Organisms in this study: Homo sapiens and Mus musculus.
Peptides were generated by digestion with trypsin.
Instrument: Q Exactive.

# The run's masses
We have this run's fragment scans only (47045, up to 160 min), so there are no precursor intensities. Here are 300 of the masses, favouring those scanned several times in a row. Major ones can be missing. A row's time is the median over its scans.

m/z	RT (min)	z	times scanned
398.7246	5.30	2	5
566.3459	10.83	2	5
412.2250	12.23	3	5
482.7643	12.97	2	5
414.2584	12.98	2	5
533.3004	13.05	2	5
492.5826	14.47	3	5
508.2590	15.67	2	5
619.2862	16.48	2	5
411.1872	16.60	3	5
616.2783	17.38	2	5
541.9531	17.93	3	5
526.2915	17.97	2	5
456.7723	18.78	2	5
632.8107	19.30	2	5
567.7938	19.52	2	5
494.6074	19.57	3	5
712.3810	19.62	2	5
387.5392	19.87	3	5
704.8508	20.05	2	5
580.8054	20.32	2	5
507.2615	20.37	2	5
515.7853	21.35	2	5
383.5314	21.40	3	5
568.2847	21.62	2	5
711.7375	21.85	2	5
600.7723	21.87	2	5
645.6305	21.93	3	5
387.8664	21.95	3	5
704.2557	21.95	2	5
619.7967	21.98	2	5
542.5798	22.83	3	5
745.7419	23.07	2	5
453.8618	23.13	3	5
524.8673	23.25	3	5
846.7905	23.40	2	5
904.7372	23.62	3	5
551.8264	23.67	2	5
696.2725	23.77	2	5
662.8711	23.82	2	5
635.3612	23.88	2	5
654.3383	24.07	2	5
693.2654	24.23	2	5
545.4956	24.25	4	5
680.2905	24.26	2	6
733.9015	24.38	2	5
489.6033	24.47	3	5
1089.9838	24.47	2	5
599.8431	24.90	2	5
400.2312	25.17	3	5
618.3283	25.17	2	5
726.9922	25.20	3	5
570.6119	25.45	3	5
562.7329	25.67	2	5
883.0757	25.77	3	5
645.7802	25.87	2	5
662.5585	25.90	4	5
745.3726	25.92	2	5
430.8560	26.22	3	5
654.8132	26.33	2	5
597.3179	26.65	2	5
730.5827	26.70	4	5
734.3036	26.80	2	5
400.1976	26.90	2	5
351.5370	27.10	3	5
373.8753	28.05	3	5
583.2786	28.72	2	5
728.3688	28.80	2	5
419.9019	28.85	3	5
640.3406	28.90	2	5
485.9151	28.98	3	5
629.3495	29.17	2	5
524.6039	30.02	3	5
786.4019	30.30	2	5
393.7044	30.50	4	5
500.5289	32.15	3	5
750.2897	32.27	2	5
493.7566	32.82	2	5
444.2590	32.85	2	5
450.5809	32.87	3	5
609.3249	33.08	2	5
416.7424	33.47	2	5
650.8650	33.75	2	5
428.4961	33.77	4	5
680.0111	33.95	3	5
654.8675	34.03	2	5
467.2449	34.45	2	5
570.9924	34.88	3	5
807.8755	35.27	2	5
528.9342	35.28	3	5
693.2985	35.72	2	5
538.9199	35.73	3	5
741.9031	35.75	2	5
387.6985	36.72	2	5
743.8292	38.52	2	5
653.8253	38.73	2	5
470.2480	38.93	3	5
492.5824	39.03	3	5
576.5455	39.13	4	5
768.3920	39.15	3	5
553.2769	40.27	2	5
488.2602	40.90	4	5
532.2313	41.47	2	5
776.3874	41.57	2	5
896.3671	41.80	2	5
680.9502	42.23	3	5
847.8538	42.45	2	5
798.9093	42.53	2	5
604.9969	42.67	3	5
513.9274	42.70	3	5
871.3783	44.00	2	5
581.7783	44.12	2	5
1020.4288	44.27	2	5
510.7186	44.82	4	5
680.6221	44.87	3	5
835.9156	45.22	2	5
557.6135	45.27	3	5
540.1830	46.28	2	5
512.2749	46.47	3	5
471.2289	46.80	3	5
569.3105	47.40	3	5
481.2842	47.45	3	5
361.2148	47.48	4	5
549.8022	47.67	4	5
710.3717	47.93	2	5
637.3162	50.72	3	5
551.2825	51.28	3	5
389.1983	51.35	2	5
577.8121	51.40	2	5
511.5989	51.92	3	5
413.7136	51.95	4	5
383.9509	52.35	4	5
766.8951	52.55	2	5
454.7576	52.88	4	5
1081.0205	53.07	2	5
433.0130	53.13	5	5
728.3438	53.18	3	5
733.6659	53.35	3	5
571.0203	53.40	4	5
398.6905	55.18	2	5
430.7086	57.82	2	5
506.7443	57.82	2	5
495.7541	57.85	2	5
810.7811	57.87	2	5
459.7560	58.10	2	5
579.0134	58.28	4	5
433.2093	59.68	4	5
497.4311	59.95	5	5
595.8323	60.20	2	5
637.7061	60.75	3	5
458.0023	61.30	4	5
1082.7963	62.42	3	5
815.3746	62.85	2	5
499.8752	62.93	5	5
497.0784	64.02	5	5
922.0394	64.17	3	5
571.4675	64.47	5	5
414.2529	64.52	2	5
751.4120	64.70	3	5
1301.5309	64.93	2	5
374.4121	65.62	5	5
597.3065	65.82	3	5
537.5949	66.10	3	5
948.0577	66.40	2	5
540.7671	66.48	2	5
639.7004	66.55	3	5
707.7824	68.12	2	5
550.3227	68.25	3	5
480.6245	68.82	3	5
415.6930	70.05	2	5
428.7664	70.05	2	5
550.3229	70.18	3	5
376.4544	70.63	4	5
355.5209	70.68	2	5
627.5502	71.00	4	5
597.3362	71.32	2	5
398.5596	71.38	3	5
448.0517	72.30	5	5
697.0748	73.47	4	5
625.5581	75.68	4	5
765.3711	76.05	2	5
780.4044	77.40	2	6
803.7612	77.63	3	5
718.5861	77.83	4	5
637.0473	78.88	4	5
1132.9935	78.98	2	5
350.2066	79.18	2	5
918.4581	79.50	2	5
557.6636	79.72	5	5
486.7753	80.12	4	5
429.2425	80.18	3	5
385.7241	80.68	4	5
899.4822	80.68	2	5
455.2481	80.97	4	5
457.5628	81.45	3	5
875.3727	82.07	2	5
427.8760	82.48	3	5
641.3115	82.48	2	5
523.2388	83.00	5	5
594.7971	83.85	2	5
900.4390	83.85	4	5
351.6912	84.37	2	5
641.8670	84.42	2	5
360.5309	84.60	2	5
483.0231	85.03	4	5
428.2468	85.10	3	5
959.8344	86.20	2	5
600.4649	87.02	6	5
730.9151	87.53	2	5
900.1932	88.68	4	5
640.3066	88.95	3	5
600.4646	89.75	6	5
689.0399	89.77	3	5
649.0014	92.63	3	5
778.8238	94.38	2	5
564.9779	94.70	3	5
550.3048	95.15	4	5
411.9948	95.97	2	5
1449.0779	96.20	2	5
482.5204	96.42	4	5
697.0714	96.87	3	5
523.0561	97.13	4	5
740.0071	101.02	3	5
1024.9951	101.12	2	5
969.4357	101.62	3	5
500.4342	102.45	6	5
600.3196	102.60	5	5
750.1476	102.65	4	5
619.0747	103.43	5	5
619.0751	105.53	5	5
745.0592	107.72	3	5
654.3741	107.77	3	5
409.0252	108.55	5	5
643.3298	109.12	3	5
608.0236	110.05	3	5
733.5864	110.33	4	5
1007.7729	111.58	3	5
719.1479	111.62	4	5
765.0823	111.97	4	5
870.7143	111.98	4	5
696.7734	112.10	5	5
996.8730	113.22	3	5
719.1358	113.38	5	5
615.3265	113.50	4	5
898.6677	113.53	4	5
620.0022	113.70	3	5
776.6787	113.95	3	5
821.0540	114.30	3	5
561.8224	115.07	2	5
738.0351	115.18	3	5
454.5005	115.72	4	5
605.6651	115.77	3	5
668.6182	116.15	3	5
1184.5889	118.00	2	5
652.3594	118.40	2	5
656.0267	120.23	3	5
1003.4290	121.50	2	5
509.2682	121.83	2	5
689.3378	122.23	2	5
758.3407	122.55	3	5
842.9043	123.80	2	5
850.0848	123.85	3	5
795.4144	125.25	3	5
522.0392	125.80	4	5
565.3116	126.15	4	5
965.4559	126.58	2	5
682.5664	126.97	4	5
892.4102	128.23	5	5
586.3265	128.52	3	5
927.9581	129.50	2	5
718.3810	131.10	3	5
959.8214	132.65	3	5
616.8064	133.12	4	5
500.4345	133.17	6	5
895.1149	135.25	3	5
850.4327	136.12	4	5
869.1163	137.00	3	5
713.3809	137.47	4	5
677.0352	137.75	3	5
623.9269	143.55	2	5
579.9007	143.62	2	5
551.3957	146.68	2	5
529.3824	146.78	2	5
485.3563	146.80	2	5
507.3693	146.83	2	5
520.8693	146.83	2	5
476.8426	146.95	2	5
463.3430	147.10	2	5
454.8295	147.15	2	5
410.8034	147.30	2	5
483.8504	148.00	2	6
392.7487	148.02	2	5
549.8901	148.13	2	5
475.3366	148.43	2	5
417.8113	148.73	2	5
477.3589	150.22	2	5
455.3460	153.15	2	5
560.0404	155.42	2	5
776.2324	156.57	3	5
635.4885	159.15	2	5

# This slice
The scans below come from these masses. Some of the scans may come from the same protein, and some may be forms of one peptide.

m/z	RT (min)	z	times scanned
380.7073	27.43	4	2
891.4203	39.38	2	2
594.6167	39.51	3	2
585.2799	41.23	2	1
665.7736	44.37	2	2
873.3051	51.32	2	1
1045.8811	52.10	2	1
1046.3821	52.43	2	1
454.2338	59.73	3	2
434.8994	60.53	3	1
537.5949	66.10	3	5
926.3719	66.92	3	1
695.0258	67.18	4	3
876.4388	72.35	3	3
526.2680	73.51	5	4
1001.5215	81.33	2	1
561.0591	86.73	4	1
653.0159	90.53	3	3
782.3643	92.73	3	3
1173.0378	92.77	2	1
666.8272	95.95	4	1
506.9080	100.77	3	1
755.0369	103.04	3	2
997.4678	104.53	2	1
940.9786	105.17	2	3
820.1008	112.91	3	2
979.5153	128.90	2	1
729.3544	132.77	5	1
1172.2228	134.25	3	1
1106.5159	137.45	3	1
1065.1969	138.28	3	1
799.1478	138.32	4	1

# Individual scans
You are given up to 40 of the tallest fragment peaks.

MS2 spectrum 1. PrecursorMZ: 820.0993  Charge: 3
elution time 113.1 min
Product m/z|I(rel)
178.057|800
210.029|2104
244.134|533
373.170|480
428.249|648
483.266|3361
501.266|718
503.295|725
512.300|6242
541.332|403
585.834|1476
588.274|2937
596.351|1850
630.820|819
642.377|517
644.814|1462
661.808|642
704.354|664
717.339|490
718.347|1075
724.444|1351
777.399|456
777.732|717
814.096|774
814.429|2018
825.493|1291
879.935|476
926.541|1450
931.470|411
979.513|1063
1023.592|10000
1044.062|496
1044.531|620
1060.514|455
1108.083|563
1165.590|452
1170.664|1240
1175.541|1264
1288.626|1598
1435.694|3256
Best match: KDEKTDTLEDLFPTTKIPNPR
Estimated probability: 0.99
Peak annotations: 483.266 [y4], 596.351 [y5], 724.444 [y6], 825.493 [y7], 926.541 [y8], 1023.592 [y9], 512.300 [y9^2+], 1170.664 [y10], 585.834 [y10^2+], 642.377 [y11^2+], 979.513 [y17^2+], 1108.083 [y19^2+], 1165.590 [y20^2+], 777.399 [y20^3+], 373.170 [b3], 501.266 [b4], 717.339 [b6], 931.470 [b8], 1060.514 [b9], 1175.541 [b10], 588.274 [b10^2+], 1288.626 [b11], 644.814 [b11^2+], 1435.694 [b12], 718.347 [b12^2+], 503.295 [y9-H2O^2+], 814.096 [p-H2O^3+], 814.429 [p-NH3^3+], 428.249 [int. PTTK], 541.332 [int. PTTKI], 777.732 [y20^3+ iso1]

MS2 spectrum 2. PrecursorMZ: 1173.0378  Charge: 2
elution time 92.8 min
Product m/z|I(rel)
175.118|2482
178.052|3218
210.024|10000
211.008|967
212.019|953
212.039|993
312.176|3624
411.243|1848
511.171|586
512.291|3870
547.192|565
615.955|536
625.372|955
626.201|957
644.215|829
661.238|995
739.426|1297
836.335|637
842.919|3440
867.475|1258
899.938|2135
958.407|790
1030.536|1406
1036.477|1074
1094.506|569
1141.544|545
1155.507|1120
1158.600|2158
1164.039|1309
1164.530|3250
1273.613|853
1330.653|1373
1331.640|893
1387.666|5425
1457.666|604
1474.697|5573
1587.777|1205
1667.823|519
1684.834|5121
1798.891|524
Best match: GTDGTDNPLSGGDQYQNITVHR
Estimated probability: 0.99
Peak annotations: 175.118 [y1], 312.176 [y2], 411.243 [y3], 512.291 [y4], 625.372 [y5], 739.426 [y6], 867.475 [y7], 1030.536 [y8], 1158.600 [y9], 1273.613 [y10], 1330.653 [y11], 1387.666 [y12], 1474.697 [y13], 1587.777 [y14], 1684.834 [y15], 842.919 [y15^2+], 1798.891 [y16], 899.938 [y16^2+], 1036.477 [y19^2+], 547.192 [b6], 661.238 [b7], 958.407 [b10], 1457.666 [y13-NH3], 1667.823 [y15-NH3], 644.215 [b7-NH3], 1164.039 [p-H2O^2+], 1164.530 [p-NH3^2+]

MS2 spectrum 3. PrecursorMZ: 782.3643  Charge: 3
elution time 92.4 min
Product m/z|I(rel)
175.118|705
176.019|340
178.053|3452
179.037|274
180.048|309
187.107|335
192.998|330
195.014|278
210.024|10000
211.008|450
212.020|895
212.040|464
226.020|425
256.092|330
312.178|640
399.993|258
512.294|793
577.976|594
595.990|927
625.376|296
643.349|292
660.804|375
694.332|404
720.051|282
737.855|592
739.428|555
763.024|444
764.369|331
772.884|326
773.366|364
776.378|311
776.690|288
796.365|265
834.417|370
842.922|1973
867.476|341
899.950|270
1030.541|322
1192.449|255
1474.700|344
The same neutral mass as scan 2, at another charge and at about the same time. The peaks in common include that scan's y4, y5, y6, y7, y8, y13, y15^2+ and y16^2+.
Best match: GTDGTDNPLSGGDQYQNITVHR
Estimated probability: 0.99
Peak annotations: 175.118 [y1], 312.178 [y2], 512.294 [y4], 625.376 [y5], 739.428 [y6], 867.476 [y7], 1030.541 [y8], 694.332 [y12^2+], 1474.700 [y13], 737.855 [y13^2+], 842.922 [y15^2+], 899.950 [y16^2+], 834.417 [y15-NH3^2+], 256.092 [b3-H2O], 776.690 [p-NH3^3+]

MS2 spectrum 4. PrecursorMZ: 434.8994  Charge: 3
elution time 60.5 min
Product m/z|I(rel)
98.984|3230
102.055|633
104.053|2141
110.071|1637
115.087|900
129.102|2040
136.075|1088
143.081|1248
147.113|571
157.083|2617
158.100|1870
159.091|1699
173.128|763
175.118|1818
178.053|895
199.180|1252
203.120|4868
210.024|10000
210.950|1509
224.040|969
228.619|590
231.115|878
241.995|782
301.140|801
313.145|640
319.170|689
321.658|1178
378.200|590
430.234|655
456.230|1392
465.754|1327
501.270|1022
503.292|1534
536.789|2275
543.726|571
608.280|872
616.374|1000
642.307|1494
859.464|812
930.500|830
Best match: MVAAANEIAKER
Estimated probability: 0.99
Peak annotations: 175.118 [y1], 503.292 [y4], 616.374 [y5], 859.464 [y7], 430.234 [y7^2+], 930.500 [y8], 465.754 [y8^2+], 501.270 [y9^2+], 536.789 [y10^2+], 231.115 [b2], 203.120 [a2], 102.055 [imm. E], 104.053 [imm. M]

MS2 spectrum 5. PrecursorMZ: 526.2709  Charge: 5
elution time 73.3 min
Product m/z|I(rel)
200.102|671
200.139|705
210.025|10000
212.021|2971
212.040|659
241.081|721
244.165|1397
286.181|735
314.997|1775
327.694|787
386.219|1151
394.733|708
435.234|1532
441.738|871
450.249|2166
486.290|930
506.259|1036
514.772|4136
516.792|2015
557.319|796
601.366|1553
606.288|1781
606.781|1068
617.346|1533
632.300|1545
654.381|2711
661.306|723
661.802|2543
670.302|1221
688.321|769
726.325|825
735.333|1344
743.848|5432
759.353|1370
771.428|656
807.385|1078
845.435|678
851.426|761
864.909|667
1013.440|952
Best match: KKDQVTAQEIFQDNHEDGPTAKK
Estimated probability: 0.90
Peak annotations: 601.366 [y6], 845.435 [y8], 606.288 [y11^2+], 743.848 [y13^2+], 864.909 [y15^2+], 771.428 [b7], 386.219 [b7^2+], 450.249 [b8^2+], 514.772 [b9^2+], 661.306 [y12-H2O^2+], 661.802 [y12-NH3^2+], 735.333 [y13-NH3^2+], 441.738 [b8-NH3^2+], 506.259 [b9-NH3^2+]

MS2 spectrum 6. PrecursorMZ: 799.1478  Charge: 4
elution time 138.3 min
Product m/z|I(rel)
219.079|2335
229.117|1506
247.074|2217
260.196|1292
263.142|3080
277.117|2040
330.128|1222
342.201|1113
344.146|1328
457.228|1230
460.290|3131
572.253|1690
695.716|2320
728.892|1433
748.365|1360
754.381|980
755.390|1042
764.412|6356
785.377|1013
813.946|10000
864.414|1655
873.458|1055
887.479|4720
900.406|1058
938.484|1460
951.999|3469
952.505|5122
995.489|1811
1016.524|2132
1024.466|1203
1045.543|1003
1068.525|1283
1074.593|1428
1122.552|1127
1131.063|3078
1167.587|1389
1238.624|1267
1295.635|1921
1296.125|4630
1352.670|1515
Best match: KFLAPKDKPSGDTAAVFEEGGDVDDLLDMI
Estimated probability: 0.90
Peak annotations: 263.142 [y2], 460.290 [b4], 728.892 [b14^2+], 764.412 [b15^2+], 813.946 [b16^2+], 887.479 [b17^2+], 951.999 [b18^2+], 1016.524 [b19^2+], 1131.063 [b22^2+], 754.381 [b22^3+], 1295.635 [b25^2+], 1122.552 [b22-NH3^2+], 219.079 [int. DM-CO], 229.117 [int. DL], 247.074 [int. DM], 277.117 [int. FE], 330.128 [int. DVD], 342.201 [int. DLL], 344.146 [int. DDL], 457.228 [int. DDLL], 952.505 [b18^2+ iso1]

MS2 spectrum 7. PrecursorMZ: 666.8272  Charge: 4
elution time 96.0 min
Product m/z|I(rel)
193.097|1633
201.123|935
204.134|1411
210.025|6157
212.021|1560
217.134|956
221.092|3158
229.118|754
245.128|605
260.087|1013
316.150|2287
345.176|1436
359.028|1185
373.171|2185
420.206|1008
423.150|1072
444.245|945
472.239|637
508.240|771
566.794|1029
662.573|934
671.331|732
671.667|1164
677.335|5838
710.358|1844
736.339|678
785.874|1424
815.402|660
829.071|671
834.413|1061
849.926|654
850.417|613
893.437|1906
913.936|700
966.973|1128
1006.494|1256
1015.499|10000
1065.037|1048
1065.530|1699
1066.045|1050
Best match: YGSDIVPFSKVDEEQMKYKSEGK
Estimated probability: 0.99
Peak annotations: 204.134 [y2], 420.206 [y4], 736.339 [y12^2+], 785.874 [y13^2+], 849.926 [y14^2+], 893.437 [y15^2+], 966.973 [y16^2+], 1015.499 [y17^2+], 677.335 [y17^3+], 1065.037 [y18^2+], 710.358 [y18^3+], 815.402 [y21^3+], 834.413 [y22^3+], 221.092 [b2], 423.150 [b4], 316.150 [y3-NH3], 1006.494 [y17-H2O^2+], 193.097 [a2], 662.573 [p-NH3^4+], 201.123 [int. DI-CO], 217.134 [int. PF-CO], 229.118 [int. DI], 245.128 [int. PF], 260.087 [int. GSD], 345.176 [int. KSE], 373.171 [int. GSDI], 472.239 [int. KVDE], 508.240 [int. YKSE], 1065.530 [y18^2+ iso1]

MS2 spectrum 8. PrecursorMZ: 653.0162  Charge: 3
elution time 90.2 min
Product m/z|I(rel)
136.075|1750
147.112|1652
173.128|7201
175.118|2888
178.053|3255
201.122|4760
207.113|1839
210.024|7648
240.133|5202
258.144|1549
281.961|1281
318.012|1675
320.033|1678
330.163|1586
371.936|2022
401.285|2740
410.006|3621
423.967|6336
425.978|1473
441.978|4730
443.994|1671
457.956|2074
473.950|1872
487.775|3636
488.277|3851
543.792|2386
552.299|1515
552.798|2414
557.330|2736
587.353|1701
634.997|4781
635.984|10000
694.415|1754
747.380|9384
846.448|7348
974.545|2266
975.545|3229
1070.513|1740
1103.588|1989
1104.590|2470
Best match: unidentified

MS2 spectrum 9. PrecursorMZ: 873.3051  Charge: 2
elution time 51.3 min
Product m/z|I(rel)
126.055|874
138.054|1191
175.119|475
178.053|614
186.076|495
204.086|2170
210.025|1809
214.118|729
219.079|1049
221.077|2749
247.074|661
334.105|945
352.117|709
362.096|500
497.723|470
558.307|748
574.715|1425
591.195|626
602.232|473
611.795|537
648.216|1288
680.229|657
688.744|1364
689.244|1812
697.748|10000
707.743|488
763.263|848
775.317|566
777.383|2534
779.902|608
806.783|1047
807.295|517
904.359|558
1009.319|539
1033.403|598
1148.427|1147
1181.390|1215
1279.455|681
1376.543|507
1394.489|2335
Best match: VNGDDHHEEDMDMSD
Estimated probability: 0.99
Peak annotations: 221.077 [y2], 352.117 [y3], 214.118 [b2], 775.317 [b7], 904.359 [b8], 1033.403 [b9], 1148.427 [b10], 574.715 [b10^2+], 1279.455 [b11], 1394.489 [b12], 697.748 [b12^2+], 763.263 [b13^2+], 806.783 [b14^2+], 334.105 [y3-H2O], 688.744 [b12-H2O^2+], 219.079 [int. MS], 247.074 [int. DM], 689.244 [b12-H2O^2+ iso1]

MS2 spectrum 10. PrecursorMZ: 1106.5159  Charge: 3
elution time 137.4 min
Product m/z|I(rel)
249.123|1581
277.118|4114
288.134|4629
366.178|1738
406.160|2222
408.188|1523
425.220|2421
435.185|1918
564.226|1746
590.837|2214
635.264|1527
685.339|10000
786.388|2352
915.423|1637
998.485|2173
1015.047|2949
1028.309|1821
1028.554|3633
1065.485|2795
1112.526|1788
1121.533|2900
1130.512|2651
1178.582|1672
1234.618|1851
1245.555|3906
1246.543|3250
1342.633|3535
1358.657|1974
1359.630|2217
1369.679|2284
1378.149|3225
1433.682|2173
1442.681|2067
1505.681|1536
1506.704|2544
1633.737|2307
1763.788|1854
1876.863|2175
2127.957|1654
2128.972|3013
Best match: ASFEEASNQLIN[Deamidated]HIEQFLDTNETPYFMK
Estimated probability: 0.35
Other contenders: ASFEEASNQLINHIEQ[Deamidated]FLDTNETPYFMK (0.35); ASFEEASN[Deamidated]QLINHIEQFLDTNETPYFMK (0.10)
Too few site-determining ions to place the modification firmly.
Peak annotations, assuming the first: 425.220 [y3], 685.339 [y5], 786.388 [y6], 915.423 [y7], 1130.512 [y9], 1245.555 [y10], 1505.681 [y12], 1633.737 [y13], 2127.957 [y17], 1506.704 [y25^2+], 435.185 [b4], 564.226 [b5], 635.264 [b6], 1442.681 [b13], 408.188 [y3-NH3], 1112.526 [y9-H2O], 1433.682 [y24-NH3^2+], 288.134 [b3-H2O], 249.123 [int. FE-CO], 277.118 [int. FE], 366.178 [int. IN[Deamidated]H], 406.160 [int. FEE], 2128.972 [y17 iso1]

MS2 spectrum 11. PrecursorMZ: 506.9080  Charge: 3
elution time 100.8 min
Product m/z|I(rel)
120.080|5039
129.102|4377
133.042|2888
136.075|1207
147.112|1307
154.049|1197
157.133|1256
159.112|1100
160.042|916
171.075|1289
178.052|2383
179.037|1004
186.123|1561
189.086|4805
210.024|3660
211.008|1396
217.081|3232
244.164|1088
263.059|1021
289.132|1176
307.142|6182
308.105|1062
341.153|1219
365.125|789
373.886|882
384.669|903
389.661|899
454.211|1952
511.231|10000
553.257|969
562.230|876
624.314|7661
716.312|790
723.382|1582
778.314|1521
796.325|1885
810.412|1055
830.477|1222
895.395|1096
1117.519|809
Best match: SEGKC[Carbamidomethyl]FSVLGFC[Carbamidomethyl]K
Estimated probability: 0.99
Peak annotations: 147.112 [y1], 307.142 [y2], 454.211 [y3], 511.231 [y4], 624.314 [y5], 723.382 [y6], 810.412 [y7], 1117.519 [y9], 217.081 [b2], 562.230 [b5], 796.325 [b7], 895.395 [b8], 129.102 [y1-H2O], 289.132 [y2-H2O], 778.314 [b7-H2O], 389.661 [b7-H2O^2+], 189.086 [a2], 186.123 [int. GK], 308.105 [int. C[Carbamidomethyl]F], 365.125 [int. GFC[Carbamidomethyl]], 120.080 [imm. F], 133.042 [imm. C(cam)]

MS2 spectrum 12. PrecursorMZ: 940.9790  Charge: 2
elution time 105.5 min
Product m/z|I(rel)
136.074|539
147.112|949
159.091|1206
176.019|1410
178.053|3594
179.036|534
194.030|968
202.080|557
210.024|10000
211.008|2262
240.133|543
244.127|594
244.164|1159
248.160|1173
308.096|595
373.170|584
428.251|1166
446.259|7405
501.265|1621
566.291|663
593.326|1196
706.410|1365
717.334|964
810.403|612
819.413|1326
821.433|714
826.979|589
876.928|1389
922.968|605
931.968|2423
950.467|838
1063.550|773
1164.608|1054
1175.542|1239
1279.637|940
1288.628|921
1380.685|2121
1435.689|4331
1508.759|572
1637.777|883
Relative to scan 1, the neutral mass is about 577.33 Da lighter. Recurring here: scan 1's b3, b4, b6, b10, b11 and b12. Shifted by that mass, divided by the ion's charge: that scan's y6 to 147.112 (y1 here), y7 to 248.160 (y2 here), y9 to 446.259 (y4 here), y10 to 593.326 (y5 here), y19^2+ to 819.413 (y14^2+ here).
Best match: KDEKTDTLEDLFPTTK
Estimated probability: 0.99
Peak annotations: 147.112 [y1], 248.160 [y2], 446.259 [y4], 593.326 [y5], 706.410 [y6], 821.433 [y7], 1164.608 [y10], 1279.637 [y11], 1380.685 [y12], 819.413 [y14^2+], 876.928 [y15^2+], 244.127 [b2], 373.170 [b3], 501.265 [b4], 717.334 [b6], 1175.542 [b10], 1288.628 [b11], 1435.689 [b12], 428.251 [y4-H2O], 810.403 [y14-H2O^2+], 931.968 [p-H2O^2+]

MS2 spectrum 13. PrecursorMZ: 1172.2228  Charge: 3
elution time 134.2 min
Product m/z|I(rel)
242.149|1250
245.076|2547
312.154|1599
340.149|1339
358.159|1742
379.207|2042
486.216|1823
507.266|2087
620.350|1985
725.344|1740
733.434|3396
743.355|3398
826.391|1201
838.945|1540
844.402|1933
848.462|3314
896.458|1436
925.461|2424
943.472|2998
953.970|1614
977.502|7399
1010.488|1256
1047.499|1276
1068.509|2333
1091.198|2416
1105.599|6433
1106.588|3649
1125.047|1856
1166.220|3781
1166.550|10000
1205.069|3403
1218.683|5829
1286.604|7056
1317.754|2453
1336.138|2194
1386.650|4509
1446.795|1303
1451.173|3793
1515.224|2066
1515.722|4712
Best match: EDIQKETVYC[Carbamidomethyl]LNDDDETEVLKEDIIQGFR
Estimated probability: 0.99
Peak annotations: 379.207 [y3], 507.266 [y4], 620.350 [y5], 733.434 [y6], 848.462 [y7], 977.502 [y8], 1105.599 [y9], 1218.683 [y10], 1317.754 [y11], 1446.795 [y12], 838.945 [y14^2+], 896.458 [y15^2+], 953.970 [y16^2+], 1068.509 [y18^2+], 1125.047 [y19^2+], 1205.069 [y20^2+], 1286.604 [y21^2+], 1336.138 [y22^2+], 1386.650 [y23^2+], 1451.173 [y24^2+], 1515.224 [y25^2+], 245.076 [b2], 358.159 [b3], 486.216 [b4], 743.355 [b6], 844.402 [b7], 943.472 [b8], 340.149 [b3-H2O], 725.344 [b6-H2O], 826.391 [b7-H2O], 925.461 [b8-H2O], 1166.220 [p-H2O^3+], 1166.550 [p-NH3^3+], 242.149 [int. IQ], 1515.722 [y25^2+ iso1]

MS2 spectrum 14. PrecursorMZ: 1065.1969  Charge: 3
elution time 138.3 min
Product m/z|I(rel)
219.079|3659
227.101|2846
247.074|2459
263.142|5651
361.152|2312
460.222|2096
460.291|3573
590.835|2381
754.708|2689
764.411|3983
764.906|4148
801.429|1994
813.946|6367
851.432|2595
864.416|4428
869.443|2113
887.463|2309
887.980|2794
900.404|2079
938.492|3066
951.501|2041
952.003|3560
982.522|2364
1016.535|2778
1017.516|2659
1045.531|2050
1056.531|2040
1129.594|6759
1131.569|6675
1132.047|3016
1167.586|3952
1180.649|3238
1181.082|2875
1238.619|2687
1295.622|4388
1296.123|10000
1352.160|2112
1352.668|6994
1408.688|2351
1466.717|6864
The same neutral mass as scan 6, at another charge and at about the same time. Recurring here: scan 6's b4, b15^2+, b16^2+, b18^2+, b19^2+, b25^2+ and y2.
Best match: KFLAPKDKPSGDTAAVFEEGGDVDDLLDMI
Estimated probability: 0.90
Peak annotations: 263.142 [y2], 460.291 [b4], 764.411 [b15^2+], 813.946 [b16^2+], 952.003 [b18^2+], 1016.535 [b19^2+], 1295.622 [b25^2+], 1352.160 [b26^2+], 1408.688 [b27^2+], 764.906 [b15^2+ iso1], 1296.123 [b25^2+ iso1]

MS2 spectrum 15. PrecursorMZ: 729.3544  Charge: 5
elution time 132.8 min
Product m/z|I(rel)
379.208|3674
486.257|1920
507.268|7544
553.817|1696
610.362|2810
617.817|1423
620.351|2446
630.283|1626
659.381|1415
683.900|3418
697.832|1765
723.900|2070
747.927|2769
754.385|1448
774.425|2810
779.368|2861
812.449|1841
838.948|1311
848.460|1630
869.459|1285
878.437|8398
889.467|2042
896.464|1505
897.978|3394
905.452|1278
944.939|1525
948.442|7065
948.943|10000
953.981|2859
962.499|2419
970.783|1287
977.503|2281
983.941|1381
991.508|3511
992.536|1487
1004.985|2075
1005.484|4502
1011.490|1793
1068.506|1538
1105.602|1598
Relative to scan 13, the neutral mass is about 128.09 Da heavier. The peaks in common include that scan's y5, y7, y8, y9, y14^2+, y15^2+, y16^2+ and y18^2+. Moved by the same mass: scan 13's b3 to 486.257 (b4 here).
Best match: KEDIQKETVYC[Carbamidomethyl]LNDDDETEVLKEDIIQGFR
Estimated probability: 0.99
Peak annotations: 379.208 [y3], 507.268 [y4], 620.351 [y5], 848.460 [y7], 977.503 [y8], 1105.602 [y9], 659.381 [y11^2+], 723.900 [y12^2+], 774.425 [y13^2+], 838.948 [y14^2+], 896.464 [y15^2+], 953.981 [y16^2+], 1011.490 [y17^2+], 1068.506 [y18^2+], 486.257 [b4], 617.817 [b10^2+], 697.832 [b11^2+], 754.385 [b12^2+], 983.941 [b16^2+], 970.783 [b24^3+]

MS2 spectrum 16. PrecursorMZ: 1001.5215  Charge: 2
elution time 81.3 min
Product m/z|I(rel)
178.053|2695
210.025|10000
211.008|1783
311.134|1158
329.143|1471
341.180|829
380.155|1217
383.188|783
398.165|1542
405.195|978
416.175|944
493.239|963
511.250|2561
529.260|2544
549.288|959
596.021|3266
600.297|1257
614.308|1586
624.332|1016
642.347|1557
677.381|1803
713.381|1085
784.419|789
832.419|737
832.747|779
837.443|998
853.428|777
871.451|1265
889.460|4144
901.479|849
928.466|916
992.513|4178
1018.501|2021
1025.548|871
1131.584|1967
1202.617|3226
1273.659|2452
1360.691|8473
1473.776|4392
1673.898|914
Best match: no peptide assigned

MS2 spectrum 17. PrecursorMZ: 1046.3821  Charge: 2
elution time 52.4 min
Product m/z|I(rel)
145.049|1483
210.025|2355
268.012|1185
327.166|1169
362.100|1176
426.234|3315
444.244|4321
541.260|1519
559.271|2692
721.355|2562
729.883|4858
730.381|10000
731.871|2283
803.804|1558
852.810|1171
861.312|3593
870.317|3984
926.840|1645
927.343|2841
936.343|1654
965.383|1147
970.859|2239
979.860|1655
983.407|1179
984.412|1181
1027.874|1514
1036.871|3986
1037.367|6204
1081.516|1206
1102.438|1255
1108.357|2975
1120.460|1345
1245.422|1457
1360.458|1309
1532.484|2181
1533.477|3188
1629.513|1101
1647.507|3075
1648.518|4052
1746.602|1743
Best match: ESKVN[Deamidated]GDDHHEEDMDMSD with an M+1 precursor
Estimated probability: 0.85
Peak annotations: 1108.357 [y9], 1245.422 [y10], 1360.458 [y11], 1532.484 [y13], 1647.507 [y14], 1746.602 [y15], 444.244 [b4], 559.271 [b5], 983.407 [b9], 1120.460 [b10], 870.317 [b15^2+], 1629.513 [y14-H2O], 327.166 [b3-H2O], 426.234 [b4-H2O], 541.260 [b5-H2O], 965.383 [b9-H2O], 1102.438 [b10-H2O], 803.804 [b14-H2O^2+], 861.312 [b15-H2O^2+], 926.840 [b16-H2O^2+], 927.343 [b16-NH3^2+], 970.859 [b17-NH3^2+], 1036.871 [p-H2O^2+], 1037.367 [p-NH3^2+], 362.100 [int. DMD], 984.412 [b9 iso1], 1533.477 [y13 iso1], 1648.518 [y14 iso1]

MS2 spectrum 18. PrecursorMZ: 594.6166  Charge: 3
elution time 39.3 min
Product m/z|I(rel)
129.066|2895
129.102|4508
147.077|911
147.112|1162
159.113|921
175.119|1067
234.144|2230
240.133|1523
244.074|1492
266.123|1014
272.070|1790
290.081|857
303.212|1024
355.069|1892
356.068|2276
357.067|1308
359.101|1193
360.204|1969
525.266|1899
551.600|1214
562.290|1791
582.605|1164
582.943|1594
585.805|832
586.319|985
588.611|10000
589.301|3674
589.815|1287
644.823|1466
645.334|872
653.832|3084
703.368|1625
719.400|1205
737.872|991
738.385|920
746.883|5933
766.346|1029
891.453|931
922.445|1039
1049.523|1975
Best match: EC[Carbamidomethyl]SVEKGTGDSLRESK
Estimated probability: 0.99
Peak annotations: 147.112 [y1], 234.144 [y2], 719.400 [y6], 360.204 [y6^2+], 891.453 [y8], 1049.523 [y10], 525.266 [y10^2+], 589.301 [y11^2+], 653.832 [y12^2+], 703.368 [y13^2+], 746.883 [y14^2+], 551.600 [y15^3+], 290.081 [b2], 129.102 [y1-H2O], 644.823 [y12-H2O^2+], 737.872 [y14-H2O^2+], 272.070 [b2-H2O], 359.101 [b3-H2O], 766.346 [b14-NH3^2+], 588.611 [p-H2O^3+]

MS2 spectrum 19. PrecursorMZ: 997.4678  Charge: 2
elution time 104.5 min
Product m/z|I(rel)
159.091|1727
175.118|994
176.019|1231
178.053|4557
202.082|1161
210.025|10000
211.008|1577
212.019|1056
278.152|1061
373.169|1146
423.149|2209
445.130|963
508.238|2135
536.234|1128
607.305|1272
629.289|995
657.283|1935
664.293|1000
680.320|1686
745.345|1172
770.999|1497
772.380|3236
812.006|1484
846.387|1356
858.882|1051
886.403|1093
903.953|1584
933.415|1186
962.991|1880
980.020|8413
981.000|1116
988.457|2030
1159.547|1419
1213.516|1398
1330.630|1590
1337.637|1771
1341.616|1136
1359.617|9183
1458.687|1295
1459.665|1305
Best match: YGSDIVPFSKVDEEQMK with a sodium ion in place of a proton (+21.982 Da) (unlocalised)
Estimated probability: 0.40
Peak annotations: 278.152 [y2], 664.293 [y5], 1359.617 [y11], 680.320 [y11^2+], 1458.687 [y12], 423.149 [b4], 536.234 [b5], 1330.630 [b12], 1459.665 [b13], 858.882 [b15^2+], 1341.616 [y11-H2O], 508.238 [a5], 988.457 [p-H2O^2+], 373.169 [int. GSDI]

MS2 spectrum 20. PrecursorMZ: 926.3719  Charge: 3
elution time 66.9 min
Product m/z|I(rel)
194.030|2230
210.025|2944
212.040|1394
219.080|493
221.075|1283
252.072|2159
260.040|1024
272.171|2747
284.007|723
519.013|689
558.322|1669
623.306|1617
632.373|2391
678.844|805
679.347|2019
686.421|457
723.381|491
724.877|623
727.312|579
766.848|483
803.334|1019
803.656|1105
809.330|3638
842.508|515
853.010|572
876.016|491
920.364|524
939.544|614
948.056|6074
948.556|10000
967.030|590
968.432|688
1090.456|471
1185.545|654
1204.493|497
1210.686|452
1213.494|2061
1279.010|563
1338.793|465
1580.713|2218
Relative to scan 9, this peptide measures about 1031.50 Da heavier. The peaks in common include that scan's y2. Moved by the same mass, divided by the ion's charge: scan 9's b10^2+ to 1090.456 (b20^2+ here), b12^2+ to 1213.494 (b22^2+ here), b13^2+ to 1279.010 (b23^2+ here).
Best match: GTGDSLRESKVN[Deamidated]GDDHHEEDMDMSD
Estimated probability: 0.75
Peak annotations: 221.075 [y2], 623.306 [b12^2+], 766.848 [b15^2+], 968.432 [b18^2+], 1090.456 [b20^2+], 1213.494 [b22^2+], 1279.010 [b23^2+], 1204.493 [b22-H2O^2+], 920.364 [p-H2O^3+]

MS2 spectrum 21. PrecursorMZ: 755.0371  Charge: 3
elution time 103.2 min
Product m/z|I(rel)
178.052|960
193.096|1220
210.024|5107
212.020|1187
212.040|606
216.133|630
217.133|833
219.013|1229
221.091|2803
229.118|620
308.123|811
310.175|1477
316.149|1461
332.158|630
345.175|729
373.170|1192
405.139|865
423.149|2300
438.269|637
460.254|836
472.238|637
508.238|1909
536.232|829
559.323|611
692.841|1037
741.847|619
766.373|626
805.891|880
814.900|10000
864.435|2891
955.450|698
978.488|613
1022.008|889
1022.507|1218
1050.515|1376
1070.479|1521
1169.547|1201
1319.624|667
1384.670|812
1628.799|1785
Relative to scan 7, the neutral mass is about 401.19 Da lighter. Shared peaks include that scan's b2 and b4. Shifted by that mass, divided by the ion's charge: that scan's y15^2+ to 692.841 (y11^2+ here), y16^2+ to 766.373 (y12^2+ here), y17^2+ to 814.900 (y13^2+ here), y18^2+ to 864.435 (y14^2+ here).
Best match: YGSDIVPFSKVDEEQMKYK
Estimated probability: 0.99
Peak annotations: 310.175 [y2], 438.269 [y3], 955.450 [y7], 1070.479 [y8], 1169.547 [y9], 1384.670 [y11], 692.841 [y11^2+], 766.373 [y12^2+], 1628.799 [y13], 814.900 [y13^2+], 864.435 [y14^2+], 978.488 [y16^2+], 1022.008 [y17^2+], 1050.515 [y18^2+], 221.091 [b2], 308.123 [b3], 423.149 [b4], 536.232 [b5], 805.891 [y13-H2O^2+], 405.139 [b4-H2O], 193.096 [a2], 508.238 [a5], 216.133 [int. SK], 229.118 [int. DI], 316.149 [int. SDI], 332.158 [int. PFS], 373.170 [int. GSDI], 460.254 [int. PFSK], 472.238 [int. KVDE], 559.323 [int. PFSKV], 1022.507 [y17^2+ iso1]

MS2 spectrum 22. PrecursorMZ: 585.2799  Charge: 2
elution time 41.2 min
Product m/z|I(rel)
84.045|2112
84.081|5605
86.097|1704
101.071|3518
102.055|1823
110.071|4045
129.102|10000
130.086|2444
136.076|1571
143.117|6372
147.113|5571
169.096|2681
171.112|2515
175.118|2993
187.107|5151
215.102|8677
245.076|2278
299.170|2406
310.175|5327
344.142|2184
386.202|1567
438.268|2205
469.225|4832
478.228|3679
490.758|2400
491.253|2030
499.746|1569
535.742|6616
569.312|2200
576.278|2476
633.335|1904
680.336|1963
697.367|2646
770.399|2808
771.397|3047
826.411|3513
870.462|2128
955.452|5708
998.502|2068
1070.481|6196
Compared with scan 21, this peptide measures about 1093.54 Da lighter. Recurring here: scan 21's y2, y3, y7 and y8.
Best match: VDEEQMKYK
Estimated probability: 0.99
Peak annotations: 147.113 [y1], 310.175 [y2], 438.268 [y3], 569.312 [y4], 697.367 [y5], 826.411 [y6], 955.452 [y7], 478.228 [y7^2+], 1070.481 [y8], 535.742 [y8^2+], 215.102 [b2], 344.142 [b3], 129.102 [y1-H2O], 130.086 [y1-NH3], 680.336 [y5-NH3], 469.225 [y7-H2O^2+], 187.107 [a2], 576.278 [p-H2O^2+], 245.076 [int. DE], 84.045 [imm. E-H2O], 84.081 [imm. K-NH3], 101.071 [imm. Q], 102.055 [imm. E], 136.076 [imm. Y]

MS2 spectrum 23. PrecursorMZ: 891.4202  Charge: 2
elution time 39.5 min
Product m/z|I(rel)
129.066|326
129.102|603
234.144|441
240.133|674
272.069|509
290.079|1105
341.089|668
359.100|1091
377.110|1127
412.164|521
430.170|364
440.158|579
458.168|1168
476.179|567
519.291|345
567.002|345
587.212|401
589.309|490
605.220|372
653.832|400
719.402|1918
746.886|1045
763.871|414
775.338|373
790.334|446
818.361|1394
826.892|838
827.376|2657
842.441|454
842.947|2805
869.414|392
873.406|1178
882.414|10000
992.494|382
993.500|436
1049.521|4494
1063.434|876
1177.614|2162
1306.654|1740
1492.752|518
The same neutral mass as scan 18, in a different charge state and at about the same time. The peaks in common include scan 18's b2, y2, y6, y10, y11^2+, y12^2+ and y14^2+.
Best match: EC[Carbamidomethyl]SVEKGTGDSLRESK
Estimated probability: 0.99
Peak annotations: 234.144 [y2], 519.291 [y4], 719.402 [y6], 992.494 [y9], 1049.521 [y10], 1177.614 [y11], 589.309 [y11^2+], 1306.654 [y12], 653.832 [y12^2+], 1492.752 [y14], 746.886 [y14^2+], 826.892 [y15^2+], 290.079 [b2], 377.110 [b3], 476.179 [b4], 605.220 [b5], 790.334 [b7], 1063.434 [b10], 818.361 [b15^2+], 129.102 [y1-H2O], 272.069 [b2-H2O], 359.100 [b3-H2O], 458.168 [b4-H2O], 587.212 [b5-H2O], 882.414 [p-H2O^2+], 993.500 [y9 iso1]

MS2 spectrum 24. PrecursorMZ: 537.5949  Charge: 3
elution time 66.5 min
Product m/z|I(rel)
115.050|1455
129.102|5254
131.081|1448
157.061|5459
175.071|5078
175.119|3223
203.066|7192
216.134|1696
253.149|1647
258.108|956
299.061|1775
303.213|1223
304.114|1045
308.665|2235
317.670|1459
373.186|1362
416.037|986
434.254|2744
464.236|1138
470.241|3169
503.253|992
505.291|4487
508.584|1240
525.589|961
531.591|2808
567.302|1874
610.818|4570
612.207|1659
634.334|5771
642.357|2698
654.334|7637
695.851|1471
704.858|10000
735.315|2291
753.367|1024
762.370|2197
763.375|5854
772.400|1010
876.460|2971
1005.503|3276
Best match: SDTSSKEIEEAMKR
Estimated probability: 0.99
Peak annotations: 175.119 [y1], 303.213 [y2], 434.254 [y3], 505.291 [y4], 253.149 [y4^2+], 634.334 [y5], 317.670 [y5^2+], 763.375 [y6], 876.460 [y7], 1005.503 [y8], 503.253 [y8^2+], 567.302 [y9^2+], 610.818 [y10^2+], 654.334 [y11^2+], 704.858 [y12^2+], 470.241 [y12^3+], 762.370 [y13^2+], 508.584 [y13^3+], 203.066 [b2], 304.114 [b3], 735.315 [b7], 308.665 [y5-H2O^2+], 373.186 [y6-H2O^2+], 695.851 [y12-H2O^2+], 753.367 [y13-H2O^2+], 175.071 [a2], 531.591 [p-H2O^3+], 216.134 [int. SK]

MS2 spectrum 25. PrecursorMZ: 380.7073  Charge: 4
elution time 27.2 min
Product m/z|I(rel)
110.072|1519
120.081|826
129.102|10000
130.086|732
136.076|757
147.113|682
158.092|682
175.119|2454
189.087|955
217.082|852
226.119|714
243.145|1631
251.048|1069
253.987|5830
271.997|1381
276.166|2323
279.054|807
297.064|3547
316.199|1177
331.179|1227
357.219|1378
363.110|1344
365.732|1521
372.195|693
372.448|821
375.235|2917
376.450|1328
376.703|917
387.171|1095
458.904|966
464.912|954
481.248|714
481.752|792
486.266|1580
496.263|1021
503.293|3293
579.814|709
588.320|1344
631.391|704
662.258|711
Best match: KSESDKDVKQVTR
Estimated probability: 0.99
Peak annotations: 175.119 [y1], 276.166 [y2], 375.235 [y3], 503.293 [y4], 631.391 [y5], 316.199 [y5^2+], 365.732 [y6^2+], 588.320 [y10^2+], 158.092 [y1-NH3], 486.266 [y4-NH3], 243.145 [y4-H2O^2+], 579.814 [y10-NH3^2+], 387.171 [b7-NH3^2+], 376.450 [p-NH3^4+], 376.703 [p-NH3^4+ iso1]

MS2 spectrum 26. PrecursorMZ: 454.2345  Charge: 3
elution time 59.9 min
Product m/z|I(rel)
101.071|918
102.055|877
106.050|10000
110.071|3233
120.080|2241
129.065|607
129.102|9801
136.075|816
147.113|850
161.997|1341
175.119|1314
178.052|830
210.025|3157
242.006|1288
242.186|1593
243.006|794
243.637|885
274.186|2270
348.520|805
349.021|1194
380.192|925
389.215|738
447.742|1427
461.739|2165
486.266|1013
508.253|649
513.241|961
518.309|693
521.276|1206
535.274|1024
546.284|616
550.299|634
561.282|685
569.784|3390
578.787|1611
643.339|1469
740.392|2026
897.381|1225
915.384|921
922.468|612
Best match: LKTEQGGAHFSVS
Estimated probability: 0.75
Peak annotations: 106.050 [y1], 242.186 [b2], 922.468 [b9], 461.739 [b9^2+], 535.274 [b10^2+], 578.787 [b11^2+], 569.784 [b11-H2O^2+], 101.071 [imm. Q], 102.055 [imm. E], 110.071 [imm. H], 120.080 [imm. F]

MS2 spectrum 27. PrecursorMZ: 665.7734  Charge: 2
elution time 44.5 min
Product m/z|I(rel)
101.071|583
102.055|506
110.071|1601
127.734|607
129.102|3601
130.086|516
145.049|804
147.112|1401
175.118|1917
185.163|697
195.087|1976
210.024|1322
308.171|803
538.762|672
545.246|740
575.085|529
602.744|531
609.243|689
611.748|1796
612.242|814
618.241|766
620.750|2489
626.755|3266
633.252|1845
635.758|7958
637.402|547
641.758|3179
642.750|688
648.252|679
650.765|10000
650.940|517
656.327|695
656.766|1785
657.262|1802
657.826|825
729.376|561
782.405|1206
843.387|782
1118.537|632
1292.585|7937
Best match: no reliable match

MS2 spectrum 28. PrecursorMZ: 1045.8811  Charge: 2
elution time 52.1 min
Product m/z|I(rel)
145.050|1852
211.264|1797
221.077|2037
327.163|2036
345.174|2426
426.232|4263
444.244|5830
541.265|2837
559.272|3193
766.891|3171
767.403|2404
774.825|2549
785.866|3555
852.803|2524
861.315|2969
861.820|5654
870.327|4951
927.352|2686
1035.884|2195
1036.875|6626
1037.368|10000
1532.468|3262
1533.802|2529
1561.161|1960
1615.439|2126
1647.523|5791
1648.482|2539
Relative to scan 9, the neutral mass is about 345.15 Da heavier. The peaks in common include scan 9's y2. Shifted by that mass, divided by the ion's charge: scan 9's b2 to 559.272 (b5 here), b12^2+ to 870.327 (b15^2+ here).
Best match: ESKVN[Deamidated]GDDHHEEDMDMSD
Estimated probability: 0.90
Peak annotations: 221.077 [y2], 1532.468 [y13], 1647.523 [y14], 345.174 [b3], 444.244 [b4], 559.272 [b5], 870.327 [b15^2+], 327.163 [b3-H2O], 426.232 [b4-H2O], 541.265 [b5-H2O], 861.315 [b15-H2O^2+], 861.820 [b15-NH3^2+], 1036.875 [p-H2O^2+], 1037.368 [p-NH3^2+]

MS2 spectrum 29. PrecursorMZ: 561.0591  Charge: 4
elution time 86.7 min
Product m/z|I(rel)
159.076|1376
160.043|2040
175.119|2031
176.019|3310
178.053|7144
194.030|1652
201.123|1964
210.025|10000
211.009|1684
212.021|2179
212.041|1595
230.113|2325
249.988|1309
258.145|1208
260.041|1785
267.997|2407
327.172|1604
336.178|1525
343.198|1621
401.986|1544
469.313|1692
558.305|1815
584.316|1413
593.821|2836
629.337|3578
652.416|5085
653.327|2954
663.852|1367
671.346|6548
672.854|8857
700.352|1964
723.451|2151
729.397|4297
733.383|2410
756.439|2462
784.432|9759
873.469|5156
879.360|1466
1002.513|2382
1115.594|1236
Best match: VREAQSLISAAIEPDKKEEK
Estimated probability: 0.90
Peak annotations: 873.469 [y7], 1002.513 [y8], 1115.594 [y9], 558.305 [y9^2+], 593.821 [y10^2+], 629.337 [y11^2+], 672.854 [y12^2+], 729.397 [y13^2+], 584.316 [b5], 671.346 [b6], 336.178 [b6^2+], 784.432 [b7], 258.145 [y2-H2O], 663.852 [y12-H2O^2+], 327.172 [b6-H2O^2+], 756.439 [a7], 159.076 [int. SA], 201.123 [int. SL], 230.113 [int. SAA], 343.198 [int. ISAA]

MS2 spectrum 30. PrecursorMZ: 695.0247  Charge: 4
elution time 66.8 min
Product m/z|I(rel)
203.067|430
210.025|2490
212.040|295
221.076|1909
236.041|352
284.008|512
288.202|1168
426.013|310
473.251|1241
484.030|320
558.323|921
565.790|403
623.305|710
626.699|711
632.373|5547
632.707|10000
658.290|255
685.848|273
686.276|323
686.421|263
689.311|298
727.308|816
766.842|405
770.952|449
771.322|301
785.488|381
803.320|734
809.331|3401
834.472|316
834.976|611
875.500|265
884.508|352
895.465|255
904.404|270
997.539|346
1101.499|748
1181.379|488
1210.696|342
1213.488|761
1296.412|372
Best match: GTGDSLRESKVN[Deamidated]GDDHHEEDMDMSD
Estimated probability: 0.65
Peak annotations: 221.076 [y2], 565.790 [b11^2+], 623.305 [b12^2+], 766.842 [b15^2+], 727.308 [b20^3+], 1213.488 [b22^2+], 809.331 [b22^3+], 203.067 [y2-H2O]

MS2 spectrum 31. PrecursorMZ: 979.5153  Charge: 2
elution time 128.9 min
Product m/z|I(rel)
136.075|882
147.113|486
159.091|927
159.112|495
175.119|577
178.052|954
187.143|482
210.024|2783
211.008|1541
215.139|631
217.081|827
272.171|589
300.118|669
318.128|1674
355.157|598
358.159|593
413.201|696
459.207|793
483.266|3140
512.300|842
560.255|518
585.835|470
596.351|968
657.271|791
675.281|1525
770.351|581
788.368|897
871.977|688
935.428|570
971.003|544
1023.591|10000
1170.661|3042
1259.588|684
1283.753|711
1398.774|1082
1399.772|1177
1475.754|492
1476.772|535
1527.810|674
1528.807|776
Against scan 1, the neutral mass is about 500.26 Da lighter. Recurring here: scan 1's y4, y5, y9, y9^2+, y10 and y10^2+. Shifted by that mass: scan 1's b6 to 217.081 (b2 here), b9 to 560.255 (b5 here), b10 to 675.281 (b6 here), b11 to 788.368 (b7 here), b12 to 935.428 (b8 here).
Best match: TDTLEDLFPTTKIPNPR
Estimated probability: 0.99
Peak annotations: 175.119 [y1], 272.171 [y2], 483.266 [y4], 596.351 [y5], 1023.591 [y9], 512.300 [y9^2+], 1170.661 [y10], 585.835 [y10^2+], 1283.753 [y11], 1398.774 [y12], 1527.810 [y13], 217.081 [b2], 318.128 [b3], 560.255 [b5], 675.281 [b6], 788.368 [b7], 935.428 [b8], 1475.754 [b13], 300.118 [b3-H2O], 413.201 [b4-H2O], 657.271 [b6-H2O], 770.351 [b7-H2O], 971.003 [p-NH3^2+], 187.143 [int. TL-CO], 215.139 [int. TL], 358.159 [int. LED], 459.207 [int. DTLE], 1399.772 [y12 iso1], 1528.807 [y13 iso1]

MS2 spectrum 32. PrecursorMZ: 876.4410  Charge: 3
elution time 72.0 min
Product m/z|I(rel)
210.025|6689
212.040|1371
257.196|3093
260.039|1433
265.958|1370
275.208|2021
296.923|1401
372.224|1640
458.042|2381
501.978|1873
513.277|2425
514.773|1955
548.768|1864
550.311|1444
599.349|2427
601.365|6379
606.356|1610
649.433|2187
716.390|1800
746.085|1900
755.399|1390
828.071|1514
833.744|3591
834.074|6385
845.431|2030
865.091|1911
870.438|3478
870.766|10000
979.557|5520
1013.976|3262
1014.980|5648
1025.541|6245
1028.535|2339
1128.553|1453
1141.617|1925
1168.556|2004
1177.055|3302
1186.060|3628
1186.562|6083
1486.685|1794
The same neutral mass as scan 5, in a different charge state. The peaks in common include scan 5's b9^2+, y6 and y8.
Best match: KKDQVTAQEIFQDNHEDGPTAKK
Estimated probability: 0.90
Peak annotations: 275.208 [y2], 601.365 [y6], 716.390 [y7], 845.431 [y8], 548.768 [y10^2+], 1486.685 [y13], 1014.980 [y18^2+], 1128.553 [y20^2+], 1186.060 [y21^2+], 833.744 [y22^3+], 257.196 [b2], 372.224 [b3], 599.349 [b5], 1028.535 [b9], 514.773 [b9^2+], 1141.617 [b10], 1013.976 [b17^2+], 1177.055 [b21^2+], 870.438 [p-H2O^3+], 870.766 [p-NH3^3+], 834.074 [y22^3+ iso1], 1186.562 [y21^2+ iso1]

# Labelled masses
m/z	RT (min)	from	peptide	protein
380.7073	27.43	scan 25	KSESDKDVKQVTR	SRSF11
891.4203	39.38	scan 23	EC[Carbamidomethyl]SVEKGTGDSLRESK	SRSF11
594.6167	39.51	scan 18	EC[Carbamidomethyl]SVEKGTGDSLRESK	SRSF11
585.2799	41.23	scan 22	VDEEQMKYK	XRCC5
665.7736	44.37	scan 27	no label	-
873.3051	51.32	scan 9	VNGDDHHEEDMDMSD	SRSF11
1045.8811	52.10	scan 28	ESKVN[Deamidated]GDDHHEEDMDMSD	SRSF11
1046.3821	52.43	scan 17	ESKVN[Deamidated]GDDHHEEDMDMSD with an M+1 precursor	SRSF11
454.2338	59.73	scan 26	LKTEQGGAHFSVS (uncertain)	XRCC5, if the peptide is right
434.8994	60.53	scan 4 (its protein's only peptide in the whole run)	MVAAANEIAKER	MAP7D3 (rests on one peptide)
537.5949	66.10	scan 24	SDTSSKEIEEAMKR	SRSF11
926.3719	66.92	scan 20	GTGDSLRESKVN[Deamidated]GDDHHEEDMDMSD (uncertain)	SRSF11, if the peptide is right
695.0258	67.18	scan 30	GTGDSLRESKVN[Deamidated]GDDHHEEDMDMSD (uncertain)	SRSF11, if the peptide is right
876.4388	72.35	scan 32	KKDQVTAQEIFQDNHEDGPTAKK	XRCC5
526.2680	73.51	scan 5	KKDQVTAQEIFQDNHEDGPTAKK	XRCC5
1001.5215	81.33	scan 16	no label	-
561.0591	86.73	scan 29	VREAQSLISAAIEPDKKEEK	SRSF11
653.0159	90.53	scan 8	no label	-
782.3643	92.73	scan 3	GTDGTDNPLSGGDQYQNITVHR	XRCC5
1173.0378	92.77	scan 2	GTDGTDNPLSGGDQYQNITVHR	XRCC5
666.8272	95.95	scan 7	YGSDIVPFSKVDEEQMKYKSEGK	XRCC5
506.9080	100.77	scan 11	SEGKC[Carbamidomethyl]FSVLGFC[Carbamidomethyl]K	XRCC5
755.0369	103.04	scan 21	YGSDIVPFSKVDEEQMKYK	XRCC5
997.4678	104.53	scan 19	YGSDIVPFSKVDEEQMK with a sodium ion in place of a proton (+21.982 Da) (unlocalised) (only a guess)	XRCC5, if the peptide is right
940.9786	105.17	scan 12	KDEKTDTLEDLFPTTK	XRCC5
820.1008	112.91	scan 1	KDEKTDTLEDLFPTTKIPNPR	XRCC5
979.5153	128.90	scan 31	TDTLEDLFPTTKIPNPR	XRCC5
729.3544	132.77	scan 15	KEDIQKETVYC[Carbamidomethyl]LNDDDETEVLKEDIIQGFR	XRCC5
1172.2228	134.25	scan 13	EDIQKETVYC[Carbamidomethyl]LNDDDETEVLKEDIIQGFR	XRCC5
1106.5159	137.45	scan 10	ASFEEASNQLIN[Deamidated]HIEQFLDTNETPYFMK (only a guess)	XRCC5, if the peptide is right
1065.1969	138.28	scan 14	KFLAPKDKPSGDTAAVFEEGGDVDDLLDMI	XRCC5
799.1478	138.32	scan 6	KFLAPKDKPSGDTAAVFEEGGDVDDLLDMI	XRCC5

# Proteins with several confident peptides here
- Scans 1, 2, 3, 5, 6, 7, 11, 12, 13, 14, 15, 21, 22, 31 and 32: 12 peptides of X-ray repair cross-complementing protein 5 (XRCC5, P13010). These scans cover residues 60-81, 286-347, 466-486, 544-566 and 703-732 of its 732 residues. Scans 10, 19 and 26 may belong here too.
- Scans 9, 17, 18, 23, 24, 25, 28 and 29: 6 peptides of Serine/arginine-rich splicing factor 11 (SRSF11, Q05519). These scans cover residues 212-245, 411-423 and 454-484 of its 484 residues. Scans 20 and 30 may belong here too.